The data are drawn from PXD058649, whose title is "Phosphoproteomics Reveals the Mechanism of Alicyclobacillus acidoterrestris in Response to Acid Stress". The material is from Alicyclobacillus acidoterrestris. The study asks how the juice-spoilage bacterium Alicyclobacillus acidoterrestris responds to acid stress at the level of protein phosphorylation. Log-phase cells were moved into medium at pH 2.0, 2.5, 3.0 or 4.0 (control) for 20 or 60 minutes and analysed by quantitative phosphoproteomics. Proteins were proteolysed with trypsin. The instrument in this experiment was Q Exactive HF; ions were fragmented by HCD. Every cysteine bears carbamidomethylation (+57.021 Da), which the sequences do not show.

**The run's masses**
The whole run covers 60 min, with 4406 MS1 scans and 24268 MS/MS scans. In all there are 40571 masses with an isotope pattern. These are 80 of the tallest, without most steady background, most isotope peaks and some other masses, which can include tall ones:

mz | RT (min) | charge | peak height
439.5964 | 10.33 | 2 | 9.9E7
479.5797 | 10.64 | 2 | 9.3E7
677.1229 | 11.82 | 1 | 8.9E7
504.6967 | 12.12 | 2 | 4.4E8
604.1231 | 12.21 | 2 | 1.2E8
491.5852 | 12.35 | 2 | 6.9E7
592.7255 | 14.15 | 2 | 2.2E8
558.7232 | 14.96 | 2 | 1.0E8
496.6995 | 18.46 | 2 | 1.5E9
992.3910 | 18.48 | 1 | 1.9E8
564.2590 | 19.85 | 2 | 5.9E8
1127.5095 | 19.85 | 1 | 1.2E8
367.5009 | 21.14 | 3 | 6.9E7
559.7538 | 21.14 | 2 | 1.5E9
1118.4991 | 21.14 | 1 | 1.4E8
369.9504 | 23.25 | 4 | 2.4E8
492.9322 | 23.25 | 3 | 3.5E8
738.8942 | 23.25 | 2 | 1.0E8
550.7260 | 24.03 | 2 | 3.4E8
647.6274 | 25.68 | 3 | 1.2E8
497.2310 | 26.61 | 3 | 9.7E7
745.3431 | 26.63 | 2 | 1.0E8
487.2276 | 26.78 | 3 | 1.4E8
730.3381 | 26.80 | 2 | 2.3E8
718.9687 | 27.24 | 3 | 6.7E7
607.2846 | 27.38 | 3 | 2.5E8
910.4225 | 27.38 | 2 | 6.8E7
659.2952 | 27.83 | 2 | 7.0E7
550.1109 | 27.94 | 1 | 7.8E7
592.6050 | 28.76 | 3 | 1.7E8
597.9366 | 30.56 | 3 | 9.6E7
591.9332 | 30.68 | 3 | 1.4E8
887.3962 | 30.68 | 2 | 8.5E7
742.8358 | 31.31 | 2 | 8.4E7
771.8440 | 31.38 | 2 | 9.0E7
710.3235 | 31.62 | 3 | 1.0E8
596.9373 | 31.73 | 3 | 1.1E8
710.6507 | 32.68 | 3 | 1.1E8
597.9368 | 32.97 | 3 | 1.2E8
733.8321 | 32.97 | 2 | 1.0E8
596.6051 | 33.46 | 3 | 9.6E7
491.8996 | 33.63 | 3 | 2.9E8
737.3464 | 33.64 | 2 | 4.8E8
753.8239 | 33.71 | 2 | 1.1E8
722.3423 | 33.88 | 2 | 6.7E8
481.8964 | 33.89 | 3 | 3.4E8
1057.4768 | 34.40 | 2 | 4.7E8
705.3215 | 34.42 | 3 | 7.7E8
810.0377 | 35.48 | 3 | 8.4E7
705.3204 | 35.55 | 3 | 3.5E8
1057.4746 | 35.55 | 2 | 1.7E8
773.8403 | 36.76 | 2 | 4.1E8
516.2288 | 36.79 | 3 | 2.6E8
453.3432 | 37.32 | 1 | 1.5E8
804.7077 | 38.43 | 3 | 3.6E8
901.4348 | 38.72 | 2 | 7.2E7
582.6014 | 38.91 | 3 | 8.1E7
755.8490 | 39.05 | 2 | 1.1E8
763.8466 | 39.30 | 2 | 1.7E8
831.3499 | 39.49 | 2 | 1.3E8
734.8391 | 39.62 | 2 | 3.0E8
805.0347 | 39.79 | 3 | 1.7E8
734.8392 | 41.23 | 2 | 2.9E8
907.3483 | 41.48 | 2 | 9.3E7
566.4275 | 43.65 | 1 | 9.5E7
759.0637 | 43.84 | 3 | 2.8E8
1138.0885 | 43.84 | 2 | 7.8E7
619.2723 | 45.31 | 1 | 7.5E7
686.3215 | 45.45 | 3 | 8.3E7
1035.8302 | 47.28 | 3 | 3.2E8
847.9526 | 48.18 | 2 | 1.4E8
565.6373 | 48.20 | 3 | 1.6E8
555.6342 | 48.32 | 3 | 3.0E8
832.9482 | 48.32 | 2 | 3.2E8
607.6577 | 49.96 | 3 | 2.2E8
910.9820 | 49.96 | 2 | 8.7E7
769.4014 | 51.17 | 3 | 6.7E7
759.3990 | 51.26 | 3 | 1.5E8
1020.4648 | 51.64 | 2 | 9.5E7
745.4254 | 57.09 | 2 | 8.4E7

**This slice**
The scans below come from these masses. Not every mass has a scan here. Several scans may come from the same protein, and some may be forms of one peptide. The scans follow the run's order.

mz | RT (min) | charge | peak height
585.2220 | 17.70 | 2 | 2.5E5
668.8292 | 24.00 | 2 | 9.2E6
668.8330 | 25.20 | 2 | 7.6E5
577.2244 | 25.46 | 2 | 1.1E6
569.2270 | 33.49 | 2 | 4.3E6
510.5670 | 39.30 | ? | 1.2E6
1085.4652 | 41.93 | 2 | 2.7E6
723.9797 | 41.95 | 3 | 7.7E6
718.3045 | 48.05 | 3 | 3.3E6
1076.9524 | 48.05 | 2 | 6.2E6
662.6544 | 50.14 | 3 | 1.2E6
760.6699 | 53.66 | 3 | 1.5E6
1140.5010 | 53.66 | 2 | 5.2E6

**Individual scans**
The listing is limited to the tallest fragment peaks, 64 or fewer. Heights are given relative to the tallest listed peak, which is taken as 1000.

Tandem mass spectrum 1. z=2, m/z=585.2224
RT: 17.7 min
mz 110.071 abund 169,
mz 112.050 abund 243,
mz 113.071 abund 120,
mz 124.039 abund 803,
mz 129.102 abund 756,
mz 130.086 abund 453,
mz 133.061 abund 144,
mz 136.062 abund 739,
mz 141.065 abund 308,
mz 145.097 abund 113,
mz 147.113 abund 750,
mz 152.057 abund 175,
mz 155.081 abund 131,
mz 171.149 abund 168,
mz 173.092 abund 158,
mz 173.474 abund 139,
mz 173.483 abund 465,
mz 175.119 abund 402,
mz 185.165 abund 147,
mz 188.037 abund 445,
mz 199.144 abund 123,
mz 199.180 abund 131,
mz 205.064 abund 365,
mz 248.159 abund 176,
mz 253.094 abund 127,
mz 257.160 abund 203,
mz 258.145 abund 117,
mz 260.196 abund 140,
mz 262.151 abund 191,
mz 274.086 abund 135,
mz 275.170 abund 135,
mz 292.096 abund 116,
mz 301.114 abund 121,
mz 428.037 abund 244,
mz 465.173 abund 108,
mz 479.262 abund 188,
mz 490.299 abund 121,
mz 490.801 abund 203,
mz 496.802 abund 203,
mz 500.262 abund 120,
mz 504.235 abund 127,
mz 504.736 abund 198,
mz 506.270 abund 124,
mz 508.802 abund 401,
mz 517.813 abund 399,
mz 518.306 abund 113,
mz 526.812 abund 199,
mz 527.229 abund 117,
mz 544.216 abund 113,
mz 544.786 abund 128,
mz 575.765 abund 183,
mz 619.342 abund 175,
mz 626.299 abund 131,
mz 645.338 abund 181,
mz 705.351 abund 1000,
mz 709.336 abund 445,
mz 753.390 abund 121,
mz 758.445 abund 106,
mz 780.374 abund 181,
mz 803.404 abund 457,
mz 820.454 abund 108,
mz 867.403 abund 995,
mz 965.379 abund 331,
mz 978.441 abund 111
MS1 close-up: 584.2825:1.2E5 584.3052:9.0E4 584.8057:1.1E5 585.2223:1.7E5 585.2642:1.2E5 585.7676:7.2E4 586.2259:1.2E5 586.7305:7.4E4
Interpreted peaks: 147.113 is y1 +K | 275.170 is y2 +Q | 479.262 is y4 +GF | 626.299 is y5 +M[Oxidation] | 965.379 is y8 +SAT[Phospho] | 205.064 is b2 +GM[Oxidation] | 292.096 is b3 +S | 129.102 is y1-H2O | 130.086 is y1-NH3 | 257.160 is y2-H2O | 258.145 is y2-NH3 | 709.336 is y6-H3PO4 | 780.374 is y7-H3PO4 | 867.403 is y8-H3PO4 | 141.065 is b2-CH4SO | 274.086 is b3-H2O
Likeliest peptide: GM[Oxidation]SAT[Phospho]M[Oxidation]GFQK
Reliability: 98%
Close rivals: none
Protein: Chemotaxis protein CheA (K1I37_10185, T0D962)

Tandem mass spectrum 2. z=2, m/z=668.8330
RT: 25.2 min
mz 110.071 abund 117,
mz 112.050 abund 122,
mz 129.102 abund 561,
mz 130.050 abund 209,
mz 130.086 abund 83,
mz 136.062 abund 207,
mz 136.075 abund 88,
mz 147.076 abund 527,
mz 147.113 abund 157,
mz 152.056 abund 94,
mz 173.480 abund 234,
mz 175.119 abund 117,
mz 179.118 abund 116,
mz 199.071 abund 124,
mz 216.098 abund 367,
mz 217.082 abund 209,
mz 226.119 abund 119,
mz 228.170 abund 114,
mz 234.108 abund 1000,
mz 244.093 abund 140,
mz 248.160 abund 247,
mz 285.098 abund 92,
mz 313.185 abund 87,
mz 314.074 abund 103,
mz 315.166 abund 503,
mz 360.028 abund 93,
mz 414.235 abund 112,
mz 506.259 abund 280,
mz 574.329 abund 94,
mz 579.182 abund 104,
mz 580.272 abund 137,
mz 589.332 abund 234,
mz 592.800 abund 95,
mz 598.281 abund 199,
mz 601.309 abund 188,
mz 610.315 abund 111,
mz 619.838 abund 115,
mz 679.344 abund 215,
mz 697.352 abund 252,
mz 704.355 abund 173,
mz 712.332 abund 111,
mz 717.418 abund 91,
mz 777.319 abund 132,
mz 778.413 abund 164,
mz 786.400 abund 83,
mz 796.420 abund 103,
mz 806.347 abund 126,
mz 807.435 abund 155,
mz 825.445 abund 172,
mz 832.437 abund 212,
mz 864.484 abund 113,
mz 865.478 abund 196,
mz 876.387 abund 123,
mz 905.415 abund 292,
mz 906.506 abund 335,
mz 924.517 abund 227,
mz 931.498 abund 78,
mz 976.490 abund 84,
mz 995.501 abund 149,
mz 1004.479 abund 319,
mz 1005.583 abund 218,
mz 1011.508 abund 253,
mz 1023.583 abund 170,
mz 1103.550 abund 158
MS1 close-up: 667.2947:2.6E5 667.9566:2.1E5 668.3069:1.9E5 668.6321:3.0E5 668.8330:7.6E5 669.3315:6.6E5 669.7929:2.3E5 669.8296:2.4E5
Interpreted peaks: 147.076 is y1 +Q | 234.108 is y2 +S | 228.170 is b2 +KV | 806.347 is b7 | 905.415 is b8 +V | 1004.479 is b9 +V | 1103.550 is b10 +V | 130.050 is y1-NH3 | 216.098 is y2-H2O | 217.082 is y2-NH3 | 315.166 is y3-H2O | 414.235 is y4-H2O | 786.400 is y8-H3PO4 | 1011.508 is y10-H3PO4 | 807.435 is b8-H3PO4 | 906.506 is b9-H3PO4 | 976.490 is a9 | 619.838 is precursor-H3PO4++ | 226.119 is int(PQ) | 579.182 is int(PQS[Phospho]GE)
Likeliest peptide: KVPQS[Phospho]GEVVVSQ
Reliability: 90%
Close rivals: none
Protein: Uncharacterized protein (K1I37_21285, T0BTL8)

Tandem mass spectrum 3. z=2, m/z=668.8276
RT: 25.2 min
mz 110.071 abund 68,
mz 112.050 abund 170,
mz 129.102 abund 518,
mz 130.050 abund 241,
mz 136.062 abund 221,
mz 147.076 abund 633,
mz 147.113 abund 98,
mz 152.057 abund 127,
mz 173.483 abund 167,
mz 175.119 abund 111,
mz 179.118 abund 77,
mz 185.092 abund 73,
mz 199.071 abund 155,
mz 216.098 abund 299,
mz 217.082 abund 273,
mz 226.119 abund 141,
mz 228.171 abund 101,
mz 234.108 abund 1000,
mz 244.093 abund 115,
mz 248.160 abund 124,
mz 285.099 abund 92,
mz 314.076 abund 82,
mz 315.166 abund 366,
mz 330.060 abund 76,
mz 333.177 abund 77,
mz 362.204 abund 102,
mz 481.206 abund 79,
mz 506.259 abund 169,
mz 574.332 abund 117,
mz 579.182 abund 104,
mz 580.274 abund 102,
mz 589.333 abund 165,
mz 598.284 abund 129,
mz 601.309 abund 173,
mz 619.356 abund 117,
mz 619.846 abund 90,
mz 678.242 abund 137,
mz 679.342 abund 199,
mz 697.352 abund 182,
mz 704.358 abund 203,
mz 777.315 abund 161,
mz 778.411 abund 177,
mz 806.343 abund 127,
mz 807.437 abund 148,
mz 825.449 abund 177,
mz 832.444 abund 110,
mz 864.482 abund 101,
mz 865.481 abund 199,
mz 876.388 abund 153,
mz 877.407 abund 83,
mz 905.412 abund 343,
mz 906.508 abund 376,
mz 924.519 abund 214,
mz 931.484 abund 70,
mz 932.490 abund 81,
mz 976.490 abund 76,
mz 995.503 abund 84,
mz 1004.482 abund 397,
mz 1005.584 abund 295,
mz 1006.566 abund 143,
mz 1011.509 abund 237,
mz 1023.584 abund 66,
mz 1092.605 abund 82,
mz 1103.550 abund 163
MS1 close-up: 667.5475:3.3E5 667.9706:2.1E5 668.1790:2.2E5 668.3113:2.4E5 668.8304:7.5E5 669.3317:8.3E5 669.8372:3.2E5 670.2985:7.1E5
Same precursor as scan 2 and at about the same time. Shared peaks include that scan's b2, b7, b8, b9, b10, y1 and y2.
Interpreted peaks: 147.076 is y1 +Q | 234.108 is y2 +S | 333.177 is y3 +V | 228.171 is b2 +KV | 806.343 is b7 | 905.412 is b8 +V | 1004.482 is b9 +V | 1103.550 is b10 +V | 130.050 is y1-NH3 | 216.098 is y2-H2O | 217.082 is y2-NH3 | 315.166 is y3-H2O | 1011.509 is y10-H3PO4 | 807.437 is b8-H3PO4 | 906.508 is b9-H3PO4 | 1092.605 is b11-H3PO4 | 976.490 is a9 | 619.846 is precursor-H3PO4++ | 226.119 is int(PQ) | 579.182 is int(PQS[Phospho]GE)
Likeliest peptide: KVPQS[Phospho]GEVVVSQ
Reliability: 99%
Close rivals: none
Protein: Uncharacterized protein (K1I37_21285, T0BTL8)

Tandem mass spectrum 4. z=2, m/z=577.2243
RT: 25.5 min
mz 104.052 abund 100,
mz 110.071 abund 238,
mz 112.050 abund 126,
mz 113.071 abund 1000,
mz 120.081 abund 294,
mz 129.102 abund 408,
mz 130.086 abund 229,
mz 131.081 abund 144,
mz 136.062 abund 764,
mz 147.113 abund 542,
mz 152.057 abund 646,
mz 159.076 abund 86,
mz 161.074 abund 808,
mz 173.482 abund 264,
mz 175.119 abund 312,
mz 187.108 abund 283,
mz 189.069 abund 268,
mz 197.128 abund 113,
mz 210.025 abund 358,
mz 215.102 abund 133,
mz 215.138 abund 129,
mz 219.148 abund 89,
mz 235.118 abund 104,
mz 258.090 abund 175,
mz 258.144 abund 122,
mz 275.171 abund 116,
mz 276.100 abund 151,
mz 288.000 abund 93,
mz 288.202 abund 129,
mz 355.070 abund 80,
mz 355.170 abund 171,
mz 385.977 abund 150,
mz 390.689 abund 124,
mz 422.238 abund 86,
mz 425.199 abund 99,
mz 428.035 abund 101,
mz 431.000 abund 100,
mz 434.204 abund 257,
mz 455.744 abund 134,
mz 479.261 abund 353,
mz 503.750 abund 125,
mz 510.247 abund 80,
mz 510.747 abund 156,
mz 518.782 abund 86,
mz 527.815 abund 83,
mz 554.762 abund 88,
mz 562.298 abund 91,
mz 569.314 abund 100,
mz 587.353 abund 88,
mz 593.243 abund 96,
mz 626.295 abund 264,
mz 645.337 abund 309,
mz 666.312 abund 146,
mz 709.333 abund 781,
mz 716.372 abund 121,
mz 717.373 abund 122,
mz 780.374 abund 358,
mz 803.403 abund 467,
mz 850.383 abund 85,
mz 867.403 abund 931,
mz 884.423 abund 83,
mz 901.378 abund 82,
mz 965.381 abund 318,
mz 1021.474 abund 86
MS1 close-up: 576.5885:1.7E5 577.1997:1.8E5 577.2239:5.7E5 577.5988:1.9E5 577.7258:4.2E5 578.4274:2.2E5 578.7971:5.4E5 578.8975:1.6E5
Relative to scan 1, the neutral mass is about 16.00 Da lighter. Recurring here: that scan's y1, y2, y4, y5 and y8. Shifted by that mass: that scan's b2 to 189.069, b3 to 276.100.
Interpreted peaks: 147.113 is y1 +K | 275.171 is y2 +Q | 422.238 is y3 +F | 479.261 is y4 +G | 626.295 is y5 +M[Oxidation] | 965.381 is y8 +SAT[Phospho] | 189.069 is b2 +GM | 276.100 is b3 +S | 129.102 is y1-H2O | 130.086 is y1-NH3 | 258.144 is y2-NH3 | 562.298 is y5-CH4SO | 709.333 is y6-H3PO4 | 355.170 is y6-H3PO4++ | 780.374 is y7-H3PO4 | 390.689 is y7-H3PO4++ | 867.403 is y8-H3PO4 | 901.378 is y8-CH4SO | 434.204 is y8-H3PO4++ | 258.090 is b3-H2O | 161.074 is a2 | 131.081 is int(SA-CO) | 159.076 is int(SA) | 104.052 is immonium M | 120.081 is immonium F
Likeliest peptide: GMSAT[Phospho]M[Oxidation]GFQK
Reliability: 99%
Close rivals: none
Protein: Chemotaxis protein CheA (K1I37_10185, T0D962)

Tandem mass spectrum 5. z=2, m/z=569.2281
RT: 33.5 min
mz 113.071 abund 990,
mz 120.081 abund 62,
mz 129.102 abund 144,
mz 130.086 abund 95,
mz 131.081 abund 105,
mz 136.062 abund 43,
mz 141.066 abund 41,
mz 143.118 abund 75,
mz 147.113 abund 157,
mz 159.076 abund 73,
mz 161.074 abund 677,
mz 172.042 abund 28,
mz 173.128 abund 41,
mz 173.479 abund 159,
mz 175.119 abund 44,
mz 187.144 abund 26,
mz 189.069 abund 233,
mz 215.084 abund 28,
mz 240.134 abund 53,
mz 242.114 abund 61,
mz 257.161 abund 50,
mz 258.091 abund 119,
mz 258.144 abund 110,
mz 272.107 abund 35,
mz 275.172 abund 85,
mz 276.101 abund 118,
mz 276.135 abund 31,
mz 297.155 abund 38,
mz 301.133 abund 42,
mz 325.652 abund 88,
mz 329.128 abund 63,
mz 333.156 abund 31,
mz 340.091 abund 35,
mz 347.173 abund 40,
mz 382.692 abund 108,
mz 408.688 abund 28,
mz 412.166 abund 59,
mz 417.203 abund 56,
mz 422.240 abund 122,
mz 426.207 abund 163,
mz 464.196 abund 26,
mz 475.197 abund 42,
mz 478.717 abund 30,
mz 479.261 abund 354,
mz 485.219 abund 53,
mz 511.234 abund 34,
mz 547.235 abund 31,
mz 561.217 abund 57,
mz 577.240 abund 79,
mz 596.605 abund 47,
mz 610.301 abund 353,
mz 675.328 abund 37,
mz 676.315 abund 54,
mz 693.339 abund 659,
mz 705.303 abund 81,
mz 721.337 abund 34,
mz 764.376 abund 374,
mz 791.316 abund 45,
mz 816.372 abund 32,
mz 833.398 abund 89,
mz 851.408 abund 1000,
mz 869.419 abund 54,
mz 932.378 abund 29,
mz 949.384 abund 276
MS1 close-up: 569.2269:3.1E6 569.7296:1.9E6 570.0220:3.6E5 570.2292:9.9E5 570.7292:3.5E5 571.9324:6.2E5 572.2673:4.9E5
Relative to scan 4, this peptide measures about 15.99 Da lighter. The peaks in common include scan 4's b2, b3, y1, y2, y3 and y4. Moved by the same mass: scan 4's y5 to 610.301, y8 to 949.384.
Interpreted peaks: 147.113 is y1 +K | 275.172 is y2 +Q | 422.240 is y3 +F | 479.261 is y4 +G | 610.301 is y5 +M | 791.316 is y6 +T[Phospho] | 949.384 is y8 +SA | 475.197 is y8++ | 189.069 is b2 +GM | 276.101 is b3 +S | 129.102 is y1-H2O | 130.086 is y1-NH3 | 257.161 is y2-H2O | 258.144 is y2-NH3 | 693.339 is y6-H3PO4 | 347.173 is y6-H3PO4++ | 764.376 is y7-H3PO4 | 382.692 is y7-H3PO4++ | 851.408 is y8-H3PO4 | 426.207 is y8-H3PO4++ | 258.091 is b3-H2O | 329.128 is b4-H2O | 561.217 is b6-H3PO4 | 161.074 is a2 | 131.081 is int(SA-CO) | 141.066 is int(SA-H2O) | 159.076 is int(SA) | 276.135 is int(FQ) | 333.156 is int(GFQ) | 340.091 is int(SAT[Phospho]) | 464.196 is int(MGFQ) | 120.081 is immonium F
Likeliest peptide: GMSAT[Phospho]MGFQK
Reliability: 99%
Close rivals: none
Protein: Chemotaxis protein CheA (K1I37_10185, T0D962)

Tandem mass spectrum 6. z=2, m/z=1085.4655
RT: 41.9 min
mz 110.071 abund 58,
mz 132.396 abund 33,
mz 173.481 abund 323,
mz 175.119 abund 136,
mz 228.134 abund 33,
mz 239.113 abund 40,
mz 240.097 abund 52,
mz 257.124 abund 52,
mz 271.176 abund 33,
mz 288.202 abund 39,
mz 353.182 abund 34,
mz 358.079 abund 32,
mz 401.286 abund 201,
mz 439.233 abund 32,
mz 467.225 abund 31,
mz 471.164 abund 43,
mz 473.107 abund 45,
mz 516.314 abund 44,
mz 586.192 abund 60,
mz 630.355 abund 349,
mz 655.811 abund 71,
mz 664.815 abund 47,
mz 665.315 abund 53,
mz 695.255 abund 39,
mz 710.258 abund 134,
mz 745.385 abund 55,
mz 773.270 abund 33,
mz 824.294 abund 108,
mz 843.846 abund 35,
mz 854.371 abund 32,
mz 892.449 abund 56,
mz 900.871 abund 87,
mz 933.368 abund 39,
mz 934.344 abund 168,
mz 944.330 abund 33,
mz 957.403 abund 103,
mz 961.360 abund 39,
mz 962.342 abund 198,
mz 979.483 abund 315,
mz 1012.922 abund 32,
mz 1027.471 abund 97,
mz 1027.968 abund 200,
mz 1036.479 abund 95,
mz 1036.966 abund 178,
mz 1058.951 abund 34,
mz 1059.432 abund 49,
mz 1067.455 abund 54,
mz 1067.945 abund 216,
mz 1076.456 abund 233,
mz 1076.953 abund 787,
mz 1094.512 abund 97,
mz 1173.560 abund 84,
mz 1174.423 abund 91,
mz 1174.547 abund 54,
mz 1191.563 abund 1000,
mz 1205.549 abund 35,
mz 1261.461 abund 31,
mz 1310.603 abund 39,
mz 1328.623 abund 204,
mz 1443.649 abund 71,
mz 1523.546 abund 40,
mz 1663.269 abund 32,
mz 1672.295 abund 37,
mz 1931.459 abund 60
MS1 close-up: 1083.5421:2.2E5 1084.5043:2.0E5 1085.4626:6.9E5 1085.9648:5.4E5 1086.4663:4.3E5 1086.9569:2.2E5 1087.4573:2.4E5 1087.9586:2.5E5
Interpreted peaks: 175.119 is y1 +R | 288.202 is y2 +L | 401.286 is y3 +L | 516.314 is y4 +D | 630.355 is y5 +N | 745.385 is y6 +D | 892.449 is y7 +F | 979.483 is y8 +S | 1094.512 is y9 +D | 1191.563 is y10 +P | 1328.623 is y11 +H | 664.815 is y11++ | 1443.649 is y12 +D | 843.846 is y13++ +Y[Phospho] | 900.871 is y14++ +N | 957.403 is y15++ +L | 257.124 is b2 +QQ | 271.176 is y2-NH3 | 1173.560 is y10-H2O | 1174.547 is y10-NH3 | 1310.603 is y11-H2O | 655.811 is y11-H2O++ | 1012.922 is y16-NH3++ | 239.113 is b2-H2O | 240.097 is b2-NH3 | 353.182 is b3-NH3 | 467.225 is b4-NH3 | 710.258 is b5-NH3 | 824.294 is b6-H2O | 961.360 is b7-H2O | 962.342 is b7-NH3 | 1174.423 is b9-NH3 | 1261.461 is b10-NH3 | 1523.546 is b12-NH3 | 1036.479 is precursor-H3PO4++ | 1076.456 is precursor-H2O++ | 1076.953 is precursor-NH3++ | 228.134 is int(LN) | 358.079 is int(NY[Phospho]) | 471.164 is int(LNY[Phospho]) | 473.107 is int(NY[Phospho]D) | 586.192 is int(LNY[Phospho]D) | 110.071 is immonium H | 665.315 is y11++ iso1
Likeliest peptide: QQLNY[Phospho]DHPDSFDNDLLR
Reliability: 99%
Close rivals: none
Protein: Uridine kinase (udk, T0CSV5)

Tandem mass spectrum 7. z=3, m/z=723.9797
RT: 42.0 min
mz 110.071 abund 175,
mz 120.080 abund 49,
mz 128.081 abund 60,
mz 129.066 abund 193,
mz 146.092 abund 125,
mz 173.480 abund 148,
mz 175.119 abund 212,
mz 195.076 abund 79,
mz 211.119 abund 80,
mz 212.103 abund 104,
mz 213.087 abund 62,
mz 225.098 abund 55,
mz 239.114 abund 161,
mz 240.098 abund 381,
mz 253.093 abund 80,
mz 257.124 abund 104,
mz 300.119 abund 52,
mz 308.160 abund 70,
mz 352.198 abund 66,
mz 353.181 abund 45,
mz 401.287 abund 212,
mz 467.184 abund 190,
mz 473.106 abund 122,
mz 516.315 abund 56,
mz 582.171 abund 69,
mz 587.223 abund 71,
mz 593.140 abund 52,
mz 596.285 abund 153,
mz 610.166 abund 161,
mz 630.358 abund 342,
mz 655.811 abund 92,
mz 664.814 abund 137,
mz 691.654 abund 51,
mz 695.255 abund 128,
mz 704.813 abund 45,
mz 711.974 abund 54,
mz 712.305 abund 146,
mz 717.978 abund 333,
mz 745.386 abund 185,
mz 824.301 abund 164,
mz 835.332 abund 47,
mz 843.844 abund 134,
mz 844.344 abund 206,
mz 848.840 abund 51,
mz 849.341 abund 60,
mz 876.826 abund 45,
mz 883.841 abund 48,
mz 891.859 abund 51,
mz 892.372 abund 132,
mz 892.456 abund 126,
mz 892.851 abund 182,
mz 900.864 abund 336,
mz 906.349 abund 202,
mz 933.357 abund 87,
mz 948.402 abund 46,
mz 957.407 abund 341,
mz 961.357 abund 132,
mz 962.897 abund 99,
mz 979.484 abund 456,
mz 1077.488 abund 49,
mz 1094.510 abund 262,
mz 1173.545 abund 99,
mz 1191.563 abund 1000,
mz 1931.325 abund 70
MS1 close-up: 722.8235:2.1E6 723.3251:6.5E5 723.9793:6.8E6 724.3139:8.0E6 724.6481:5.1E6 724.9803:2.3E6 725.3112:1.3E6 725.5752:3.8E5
Same neutral mass as scan 6, at another charge and at about the same time. Recurring here: that scan's y7, y8, y9, y10, y11++, y13++, y14++ and y15++.
Interpreted peaks: 175.119 is y1 +R | 401.287 is y3 +LL | 516.315 is y4 +D | 630.358 is y5 +N | 745.386 is y6 +D | 892.456 is y7 +F | 979.484 is y8 +S | 1094.510 is y9 +D | 1191.563 is y10 +P | 596.285 is y10++ | 664.814 is y11++ +H | 843.844 is y13++ +Y[Phospho]D | 900.864 is y14++ +N | 957.407 is y15++ +L | 257.124 is b2 +QQ | 1077.488 is y9-NH3 | 1173.545 is y10-H2O | 655.811 is y11-H2O++ | 835.332 is y13-NH3++ | 891.859 is y14-H2O++ | 948.402 is y15-H2O++ | 239.114 is b2-H2O | 240.098 is b2-NH3 | 352.198 is b3-H2O | 353.181 is b3-NH3 | 824.301 is b6-H2O | 961.357 is b7-H2O | 587.223 is b9-H2O++ | 933.357 is b15-NH3++ | 717.978 is precursor-H2O+++ | 213.087 is int(PD) | 225.098 is int(DH-CO) | 253.093 is int(DH) | 300.119 is int(PDS) | 473.106 is int(NY[Phospho]D) | 610.166 is int(NY[Phospho]DH) | 110.071 is immonium H | 120.080 is immonium F | 844.344 is y13++ iso1
Likeliest peptide: QQLNY[Phospho]DHPDSFDNDLLR
Reliability: 99%
Close rivals: none
Protein: Uridine kinase (udk, T0CSV5)

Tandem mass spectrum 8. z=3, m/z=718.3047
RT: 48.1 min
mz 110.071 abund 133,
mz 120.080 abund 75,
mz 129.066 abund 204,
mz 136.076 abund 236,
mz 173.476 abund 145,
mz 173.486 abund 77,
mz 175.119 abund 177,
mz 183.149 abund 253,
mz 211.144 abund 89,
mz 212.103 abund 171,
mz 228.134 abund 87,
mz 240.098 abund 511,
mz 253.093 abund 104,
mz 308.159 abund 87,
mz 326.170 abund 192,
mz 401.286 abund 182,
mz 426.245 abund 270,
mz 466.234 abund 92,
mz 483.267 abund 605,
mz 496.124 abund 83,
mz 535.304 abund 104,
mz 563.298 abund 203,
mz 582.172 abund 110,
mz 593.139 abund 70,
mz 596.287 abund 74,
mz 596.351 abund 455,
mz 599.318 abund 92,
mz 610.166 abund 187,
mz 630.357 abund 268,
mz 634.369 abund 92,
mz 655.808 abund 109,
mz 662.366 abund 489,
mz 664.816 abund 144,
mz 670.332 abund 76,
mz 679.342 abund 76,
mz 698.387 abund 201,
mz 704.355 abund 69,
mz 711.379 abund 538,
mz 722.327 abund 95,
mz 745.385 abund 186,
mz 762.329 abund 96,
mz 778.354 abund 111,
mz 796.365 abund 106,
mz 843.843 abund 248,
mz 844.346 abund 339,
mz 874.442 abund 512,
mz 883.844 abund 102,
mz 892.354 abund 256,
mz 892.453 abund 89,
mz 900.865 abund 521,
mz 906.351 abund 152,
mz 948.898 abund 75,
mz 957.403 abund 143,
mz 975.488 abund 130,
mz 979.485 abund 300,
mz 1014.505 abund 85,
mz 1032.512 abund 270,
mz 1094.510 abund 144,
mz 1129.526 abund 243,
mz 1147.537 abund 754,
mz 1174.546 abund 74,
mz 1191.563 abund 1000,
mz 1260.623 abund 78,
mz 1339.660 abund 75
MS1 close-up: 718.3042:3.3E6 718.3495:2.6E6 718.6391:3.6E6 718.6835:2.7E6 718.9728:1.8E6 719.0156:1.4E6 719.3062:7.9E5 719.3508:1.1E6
Relative to scan 6, the neutral mass is about 17.02 Da lighter. The peaks in common include scan 6's y7, y8, y9, y10, y11++, y13++, y14++ and y15++. Shifted by that mass: that scan's b2 to 240.098.
Interpreted peaks: 175.119 is y1 +R | 401.286 is y3 +LL | 630.357 is y5 +ND | 745.385 is y6 +D | 892.453 is y7 +F | 979.485 is y8 +S | 1094.510 is y9 +D | 1191.563 is y10 +P | 596.287 is y10++ | 664.816 is y11++ +H | 722.327 is y12++ +D | 843.843 is y13++ +Y[Phospho] | 900.865 is y14++ +N | 957.403 is y15++ +L | 240.098 is b2 +[Gln->pyro-Glu]-QQ | 874.442 is y7-H2O | 1174.546 is y10-NH3 | 655.808 is y11-H2O++ | 892.354 is y14-NH3++ | 948.898 is y15-NH3++ | 212.103 is a2 | 228.134 is int(LN) | 253.093 is int(DH) | 496.124 is int(Y[Phospho]DH) | 610.166 is int(NY[Phospho]DH) | 110.071 is immonium H | 120.080 is immonium F | 136.076 is immonium Y | 844.346 is y13++ iso1
Likeliest peptide: [Gln->pyro-Glu]-QQLNY[Phospho]DHPDSFDNDLLR
Reliability: 99%
Close rivals: none
Protein: Uridine kinase (udk, T0CSV5)

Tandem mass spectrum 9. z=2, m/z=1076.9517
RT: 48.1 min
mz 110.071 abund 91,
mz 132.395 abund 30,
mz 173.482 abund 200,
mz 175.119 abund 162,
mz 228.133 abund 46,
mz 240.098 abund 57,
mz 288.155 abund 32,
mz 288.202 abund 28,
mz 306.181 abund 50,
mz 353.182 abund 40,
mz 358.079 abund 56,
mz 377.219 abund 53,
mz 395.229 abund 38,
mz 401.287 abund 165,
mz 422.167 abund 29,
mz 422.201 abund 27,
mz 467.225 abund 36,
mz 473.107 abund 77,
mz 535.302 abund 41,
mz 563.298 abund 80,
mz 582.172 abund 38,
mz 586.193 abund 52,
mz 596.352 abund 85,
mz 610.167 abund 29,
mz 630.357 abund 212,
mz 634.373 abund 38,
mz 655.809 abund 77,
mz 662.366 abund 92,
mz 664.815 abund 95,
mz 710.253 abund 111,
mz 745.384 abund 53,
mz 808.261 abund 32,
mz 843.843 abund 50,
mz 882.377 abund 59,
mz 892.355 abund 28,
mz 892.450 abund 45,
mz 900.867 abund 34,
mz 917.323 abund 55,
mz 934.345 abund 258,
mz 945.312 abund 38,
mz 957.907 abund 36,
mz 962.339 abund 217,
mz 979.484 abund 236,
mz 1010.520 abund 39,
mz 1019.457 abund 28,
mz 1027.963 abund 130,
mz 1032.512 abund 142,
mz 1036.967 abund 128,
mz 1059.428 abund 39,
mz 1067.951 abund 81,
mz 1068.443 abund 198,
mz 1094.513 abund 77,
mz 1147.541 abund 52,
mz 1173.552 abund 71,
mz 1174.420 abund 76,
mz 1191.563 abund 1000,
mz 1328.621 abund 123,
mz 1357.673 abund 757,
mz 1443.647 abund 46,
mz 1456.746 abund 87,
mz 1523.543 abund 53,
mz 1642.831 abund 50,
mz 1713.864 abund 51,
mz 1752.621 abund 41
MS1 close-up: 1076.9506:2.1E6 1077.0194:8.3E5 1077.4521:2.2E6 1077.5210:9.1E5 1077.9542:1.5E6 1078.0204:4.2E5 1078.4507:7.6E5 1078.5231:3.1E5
Same neutral mass as scan 8, at another charge and at about the same time. Shared peaks include that scan's y6, y7, y8, y9, y10, y11++, y13++ and y14++.
Interpreted peaks: 175.119 is y1 +R | 288.202 is y2 +L | 401.287 is y3 +L | 630.357 is y5 +ND | 745.384 is y6 +D | 892.450 is y7 +F | 979.484 is y8 +S | 1094.513 is y9 +D | 1191.563 is y10 +P | 1328.621 is y11 +H | 664.815 is y11++ | 1443.647 is y12 +D | 843.843 is y13++ +Y[Phospho] | 900.867 is y14++ +N | 240.098 is b2 +[Gln->pyro-Glu]-QQ | 353.182 is b3 +L | 467.225 is b4 +N | 710.253 is b5 +Y[Phospho] | 962.339 is b7 +DH | 1174.420 is b9 +PD | 1523.543 is b12 +SFD | 1752.621 is b14 +ND | 1173.552 is y10-H2O | 655.809 is y11-H2O++ | 892.355 is y14-NH3++ | 808.261 is b6-NH3 | 945.312 is b7-NH3 | 934.345 is a7 | 1027.963 is precursor-H3PO4++ | 1067.951 is precursor-H2O++ | 1068.443 is precursor-NH3++ | 228.133 is int(LN) | 358.079 is int(NY[Phospho]) | 473.107 is int(NY[Phospho]D) | 586.193 is int(LNY[Phospho]D) | 610.167 is int(NY[Phospho]DH) | 110.071 is immonium H
Likeliest peptide: [Gln->pyro-Glu]-QQLNY[Phospho]DHPDSFDNDLLR
Reliability: 99%
Close rivals: none
Protein: Uridine kinase (udk, T0CSV5)

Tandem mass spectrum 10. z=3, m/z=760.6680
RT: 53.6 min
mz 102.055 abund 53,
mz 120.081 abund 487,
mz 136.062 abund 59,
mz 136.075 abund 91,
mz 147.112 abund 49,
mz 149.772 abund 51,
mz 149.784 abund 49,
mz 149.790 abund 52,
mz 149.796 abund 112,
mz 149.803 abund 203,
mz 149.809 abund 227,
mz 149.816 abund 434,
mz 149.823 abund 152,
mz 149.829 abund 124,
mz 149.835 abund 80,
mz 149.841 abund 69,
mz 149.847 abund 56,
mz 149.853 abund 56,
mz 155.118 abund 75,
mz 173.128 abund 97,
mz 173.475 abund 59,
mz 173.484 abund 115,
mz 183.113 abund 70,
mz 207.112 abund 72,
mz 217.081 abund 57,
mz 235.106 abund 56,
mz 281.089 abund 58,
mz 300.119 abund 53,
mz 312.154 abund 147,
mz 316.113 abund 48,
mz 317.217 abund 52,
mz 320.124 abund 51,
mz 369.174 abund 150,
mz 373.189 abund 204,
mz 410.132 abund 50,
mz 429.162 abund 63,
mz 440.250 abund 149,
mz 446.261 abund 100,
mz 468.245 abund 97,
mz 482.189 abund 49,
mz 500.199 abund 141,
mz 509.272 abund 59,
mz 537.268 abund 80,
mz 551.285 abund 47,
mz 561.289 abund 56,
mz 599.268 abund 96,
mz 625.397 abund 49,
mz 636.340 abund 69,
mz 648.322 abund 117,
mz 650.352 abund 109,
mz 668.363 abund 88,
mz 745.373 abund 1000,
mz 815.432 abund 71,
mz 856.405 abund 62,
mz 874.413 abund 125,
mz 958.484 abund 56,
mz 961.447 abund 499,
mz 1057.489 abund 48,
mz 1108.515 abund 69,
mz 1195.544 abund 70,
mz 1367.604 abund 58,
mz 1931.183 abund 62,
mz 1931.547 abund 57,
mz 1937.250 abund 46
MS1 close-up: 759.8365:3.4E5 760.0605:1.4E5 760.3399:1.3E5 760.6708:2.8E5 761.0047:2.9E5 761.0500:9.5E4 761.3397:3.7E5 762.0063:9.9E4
Interpreted peaks: 147.112 is y1 +K | 317.217 is y3 +AV | 446.261 is y4 +E | 561.289 is y5 +D | 648.322 is y6 +S | 745.373 is y7 +P | 373.189 is y7++ | 874.413 is y8 +E | 961.447 is y9 +S | 1108.515 is y10 +F | 1195.544 is y11 +S | 1367.604 is y13 +GD | 281.089 is b2 +S[Phospho]L | 410.132 is b3 +E | 856.405 is y8-H2O | 183.113 is b2-H3PO4 | 312.154 is b3-H3PO4 | 369.174 is b4-H3PO4 | 468.245 is b5-H3PO4 | 668.363 is b7-H3PO4 | 815.432 is b8-H3PO4 | 207.112 is int(SF-CO) | 217.081 is int(SE) | 235.106 is int(SF) | 300.119 is int(PSD) | 316.113 is int(DEA) | 320.124 is int(FGD) | 429.162 is int(EPSD) | 500.199 is int(PSDEA) | 599.268 is int(PSDEAV) | 102.055 is immonium E | 120.081 is immonium F
Likeliest peptide: S[Phospho]LEGVSIFGDSFSEPSDEAVK
Reliability: 99%
Close rivals: none
Protein: Uncharacterized protein (K1I37_21285, T0BTL8)

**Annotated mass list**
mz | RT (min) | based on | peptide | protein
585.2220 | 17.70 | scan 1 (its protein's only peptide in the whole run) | GM[Oxidation]SAT[Phospho]M[Oxidation]GFQK | Chemotaxis protein CheA (T0D962) (rests on one peptide)
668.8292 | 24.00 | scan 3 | KVPQS[Phospho]GEVVVSQ | Uncharacterized protein (T0BTL8)
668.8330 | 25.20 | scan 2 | KVPQS[Phospho]GEVVVSQ | Uncharacterized protein (T0BTL8)
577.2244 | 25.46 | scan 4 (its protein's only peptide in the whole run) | GMSAT[Phospho]M[Oxidation]GFQK | Chemotaxis protein CheA (T0D962) (rests on one peptide)
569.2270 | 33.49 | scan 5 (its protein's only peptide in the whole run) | GMSAT[Phospho]MGFQK | Chemotaxis protein CheA (T0D962) (rests on one peptide)
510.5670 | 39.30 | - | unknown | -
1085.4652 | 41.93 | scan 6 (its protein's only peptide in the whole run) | QQLNY[Phospho]DHPDSFDNDLLR | udk (rests on one peptide)
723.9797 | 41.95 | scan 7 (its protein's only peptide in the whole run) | QQLNY[Phospho]DHPDSFDNDLLR | udk (rests on one peptide)
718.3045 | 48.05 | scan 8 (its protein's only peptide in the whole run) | [Gln->pyro-Glu]-QQLNY[Phospho]DHPDSFDNDLLR | udk (rests on one peptide)
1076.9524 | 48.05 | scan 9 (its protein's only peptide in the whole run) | [Gln->pyro-Glu]-QQLNY[Phospho]DHPDSFDNDLLR | udk (rests on one peptide)
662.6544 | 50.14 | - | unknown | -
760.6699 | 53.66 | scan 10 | S[Phospho]LEGVSIFGDSFSEPSDEAVK | Uncharacterized protein (T0BTL8)
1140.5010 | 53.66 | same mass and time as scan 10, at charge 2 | S[Phospho]LEGVSIFGDSFSEPSDEAVK | Uncharacterized protein (T0BTL8)

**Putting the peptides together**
- Scans 2, 3 and 10: 2 peptides of Uncharacterized protein (K1I37_21285, T0BTL8). These scans cover residues 175-195 and 225-236 of its 236 residues.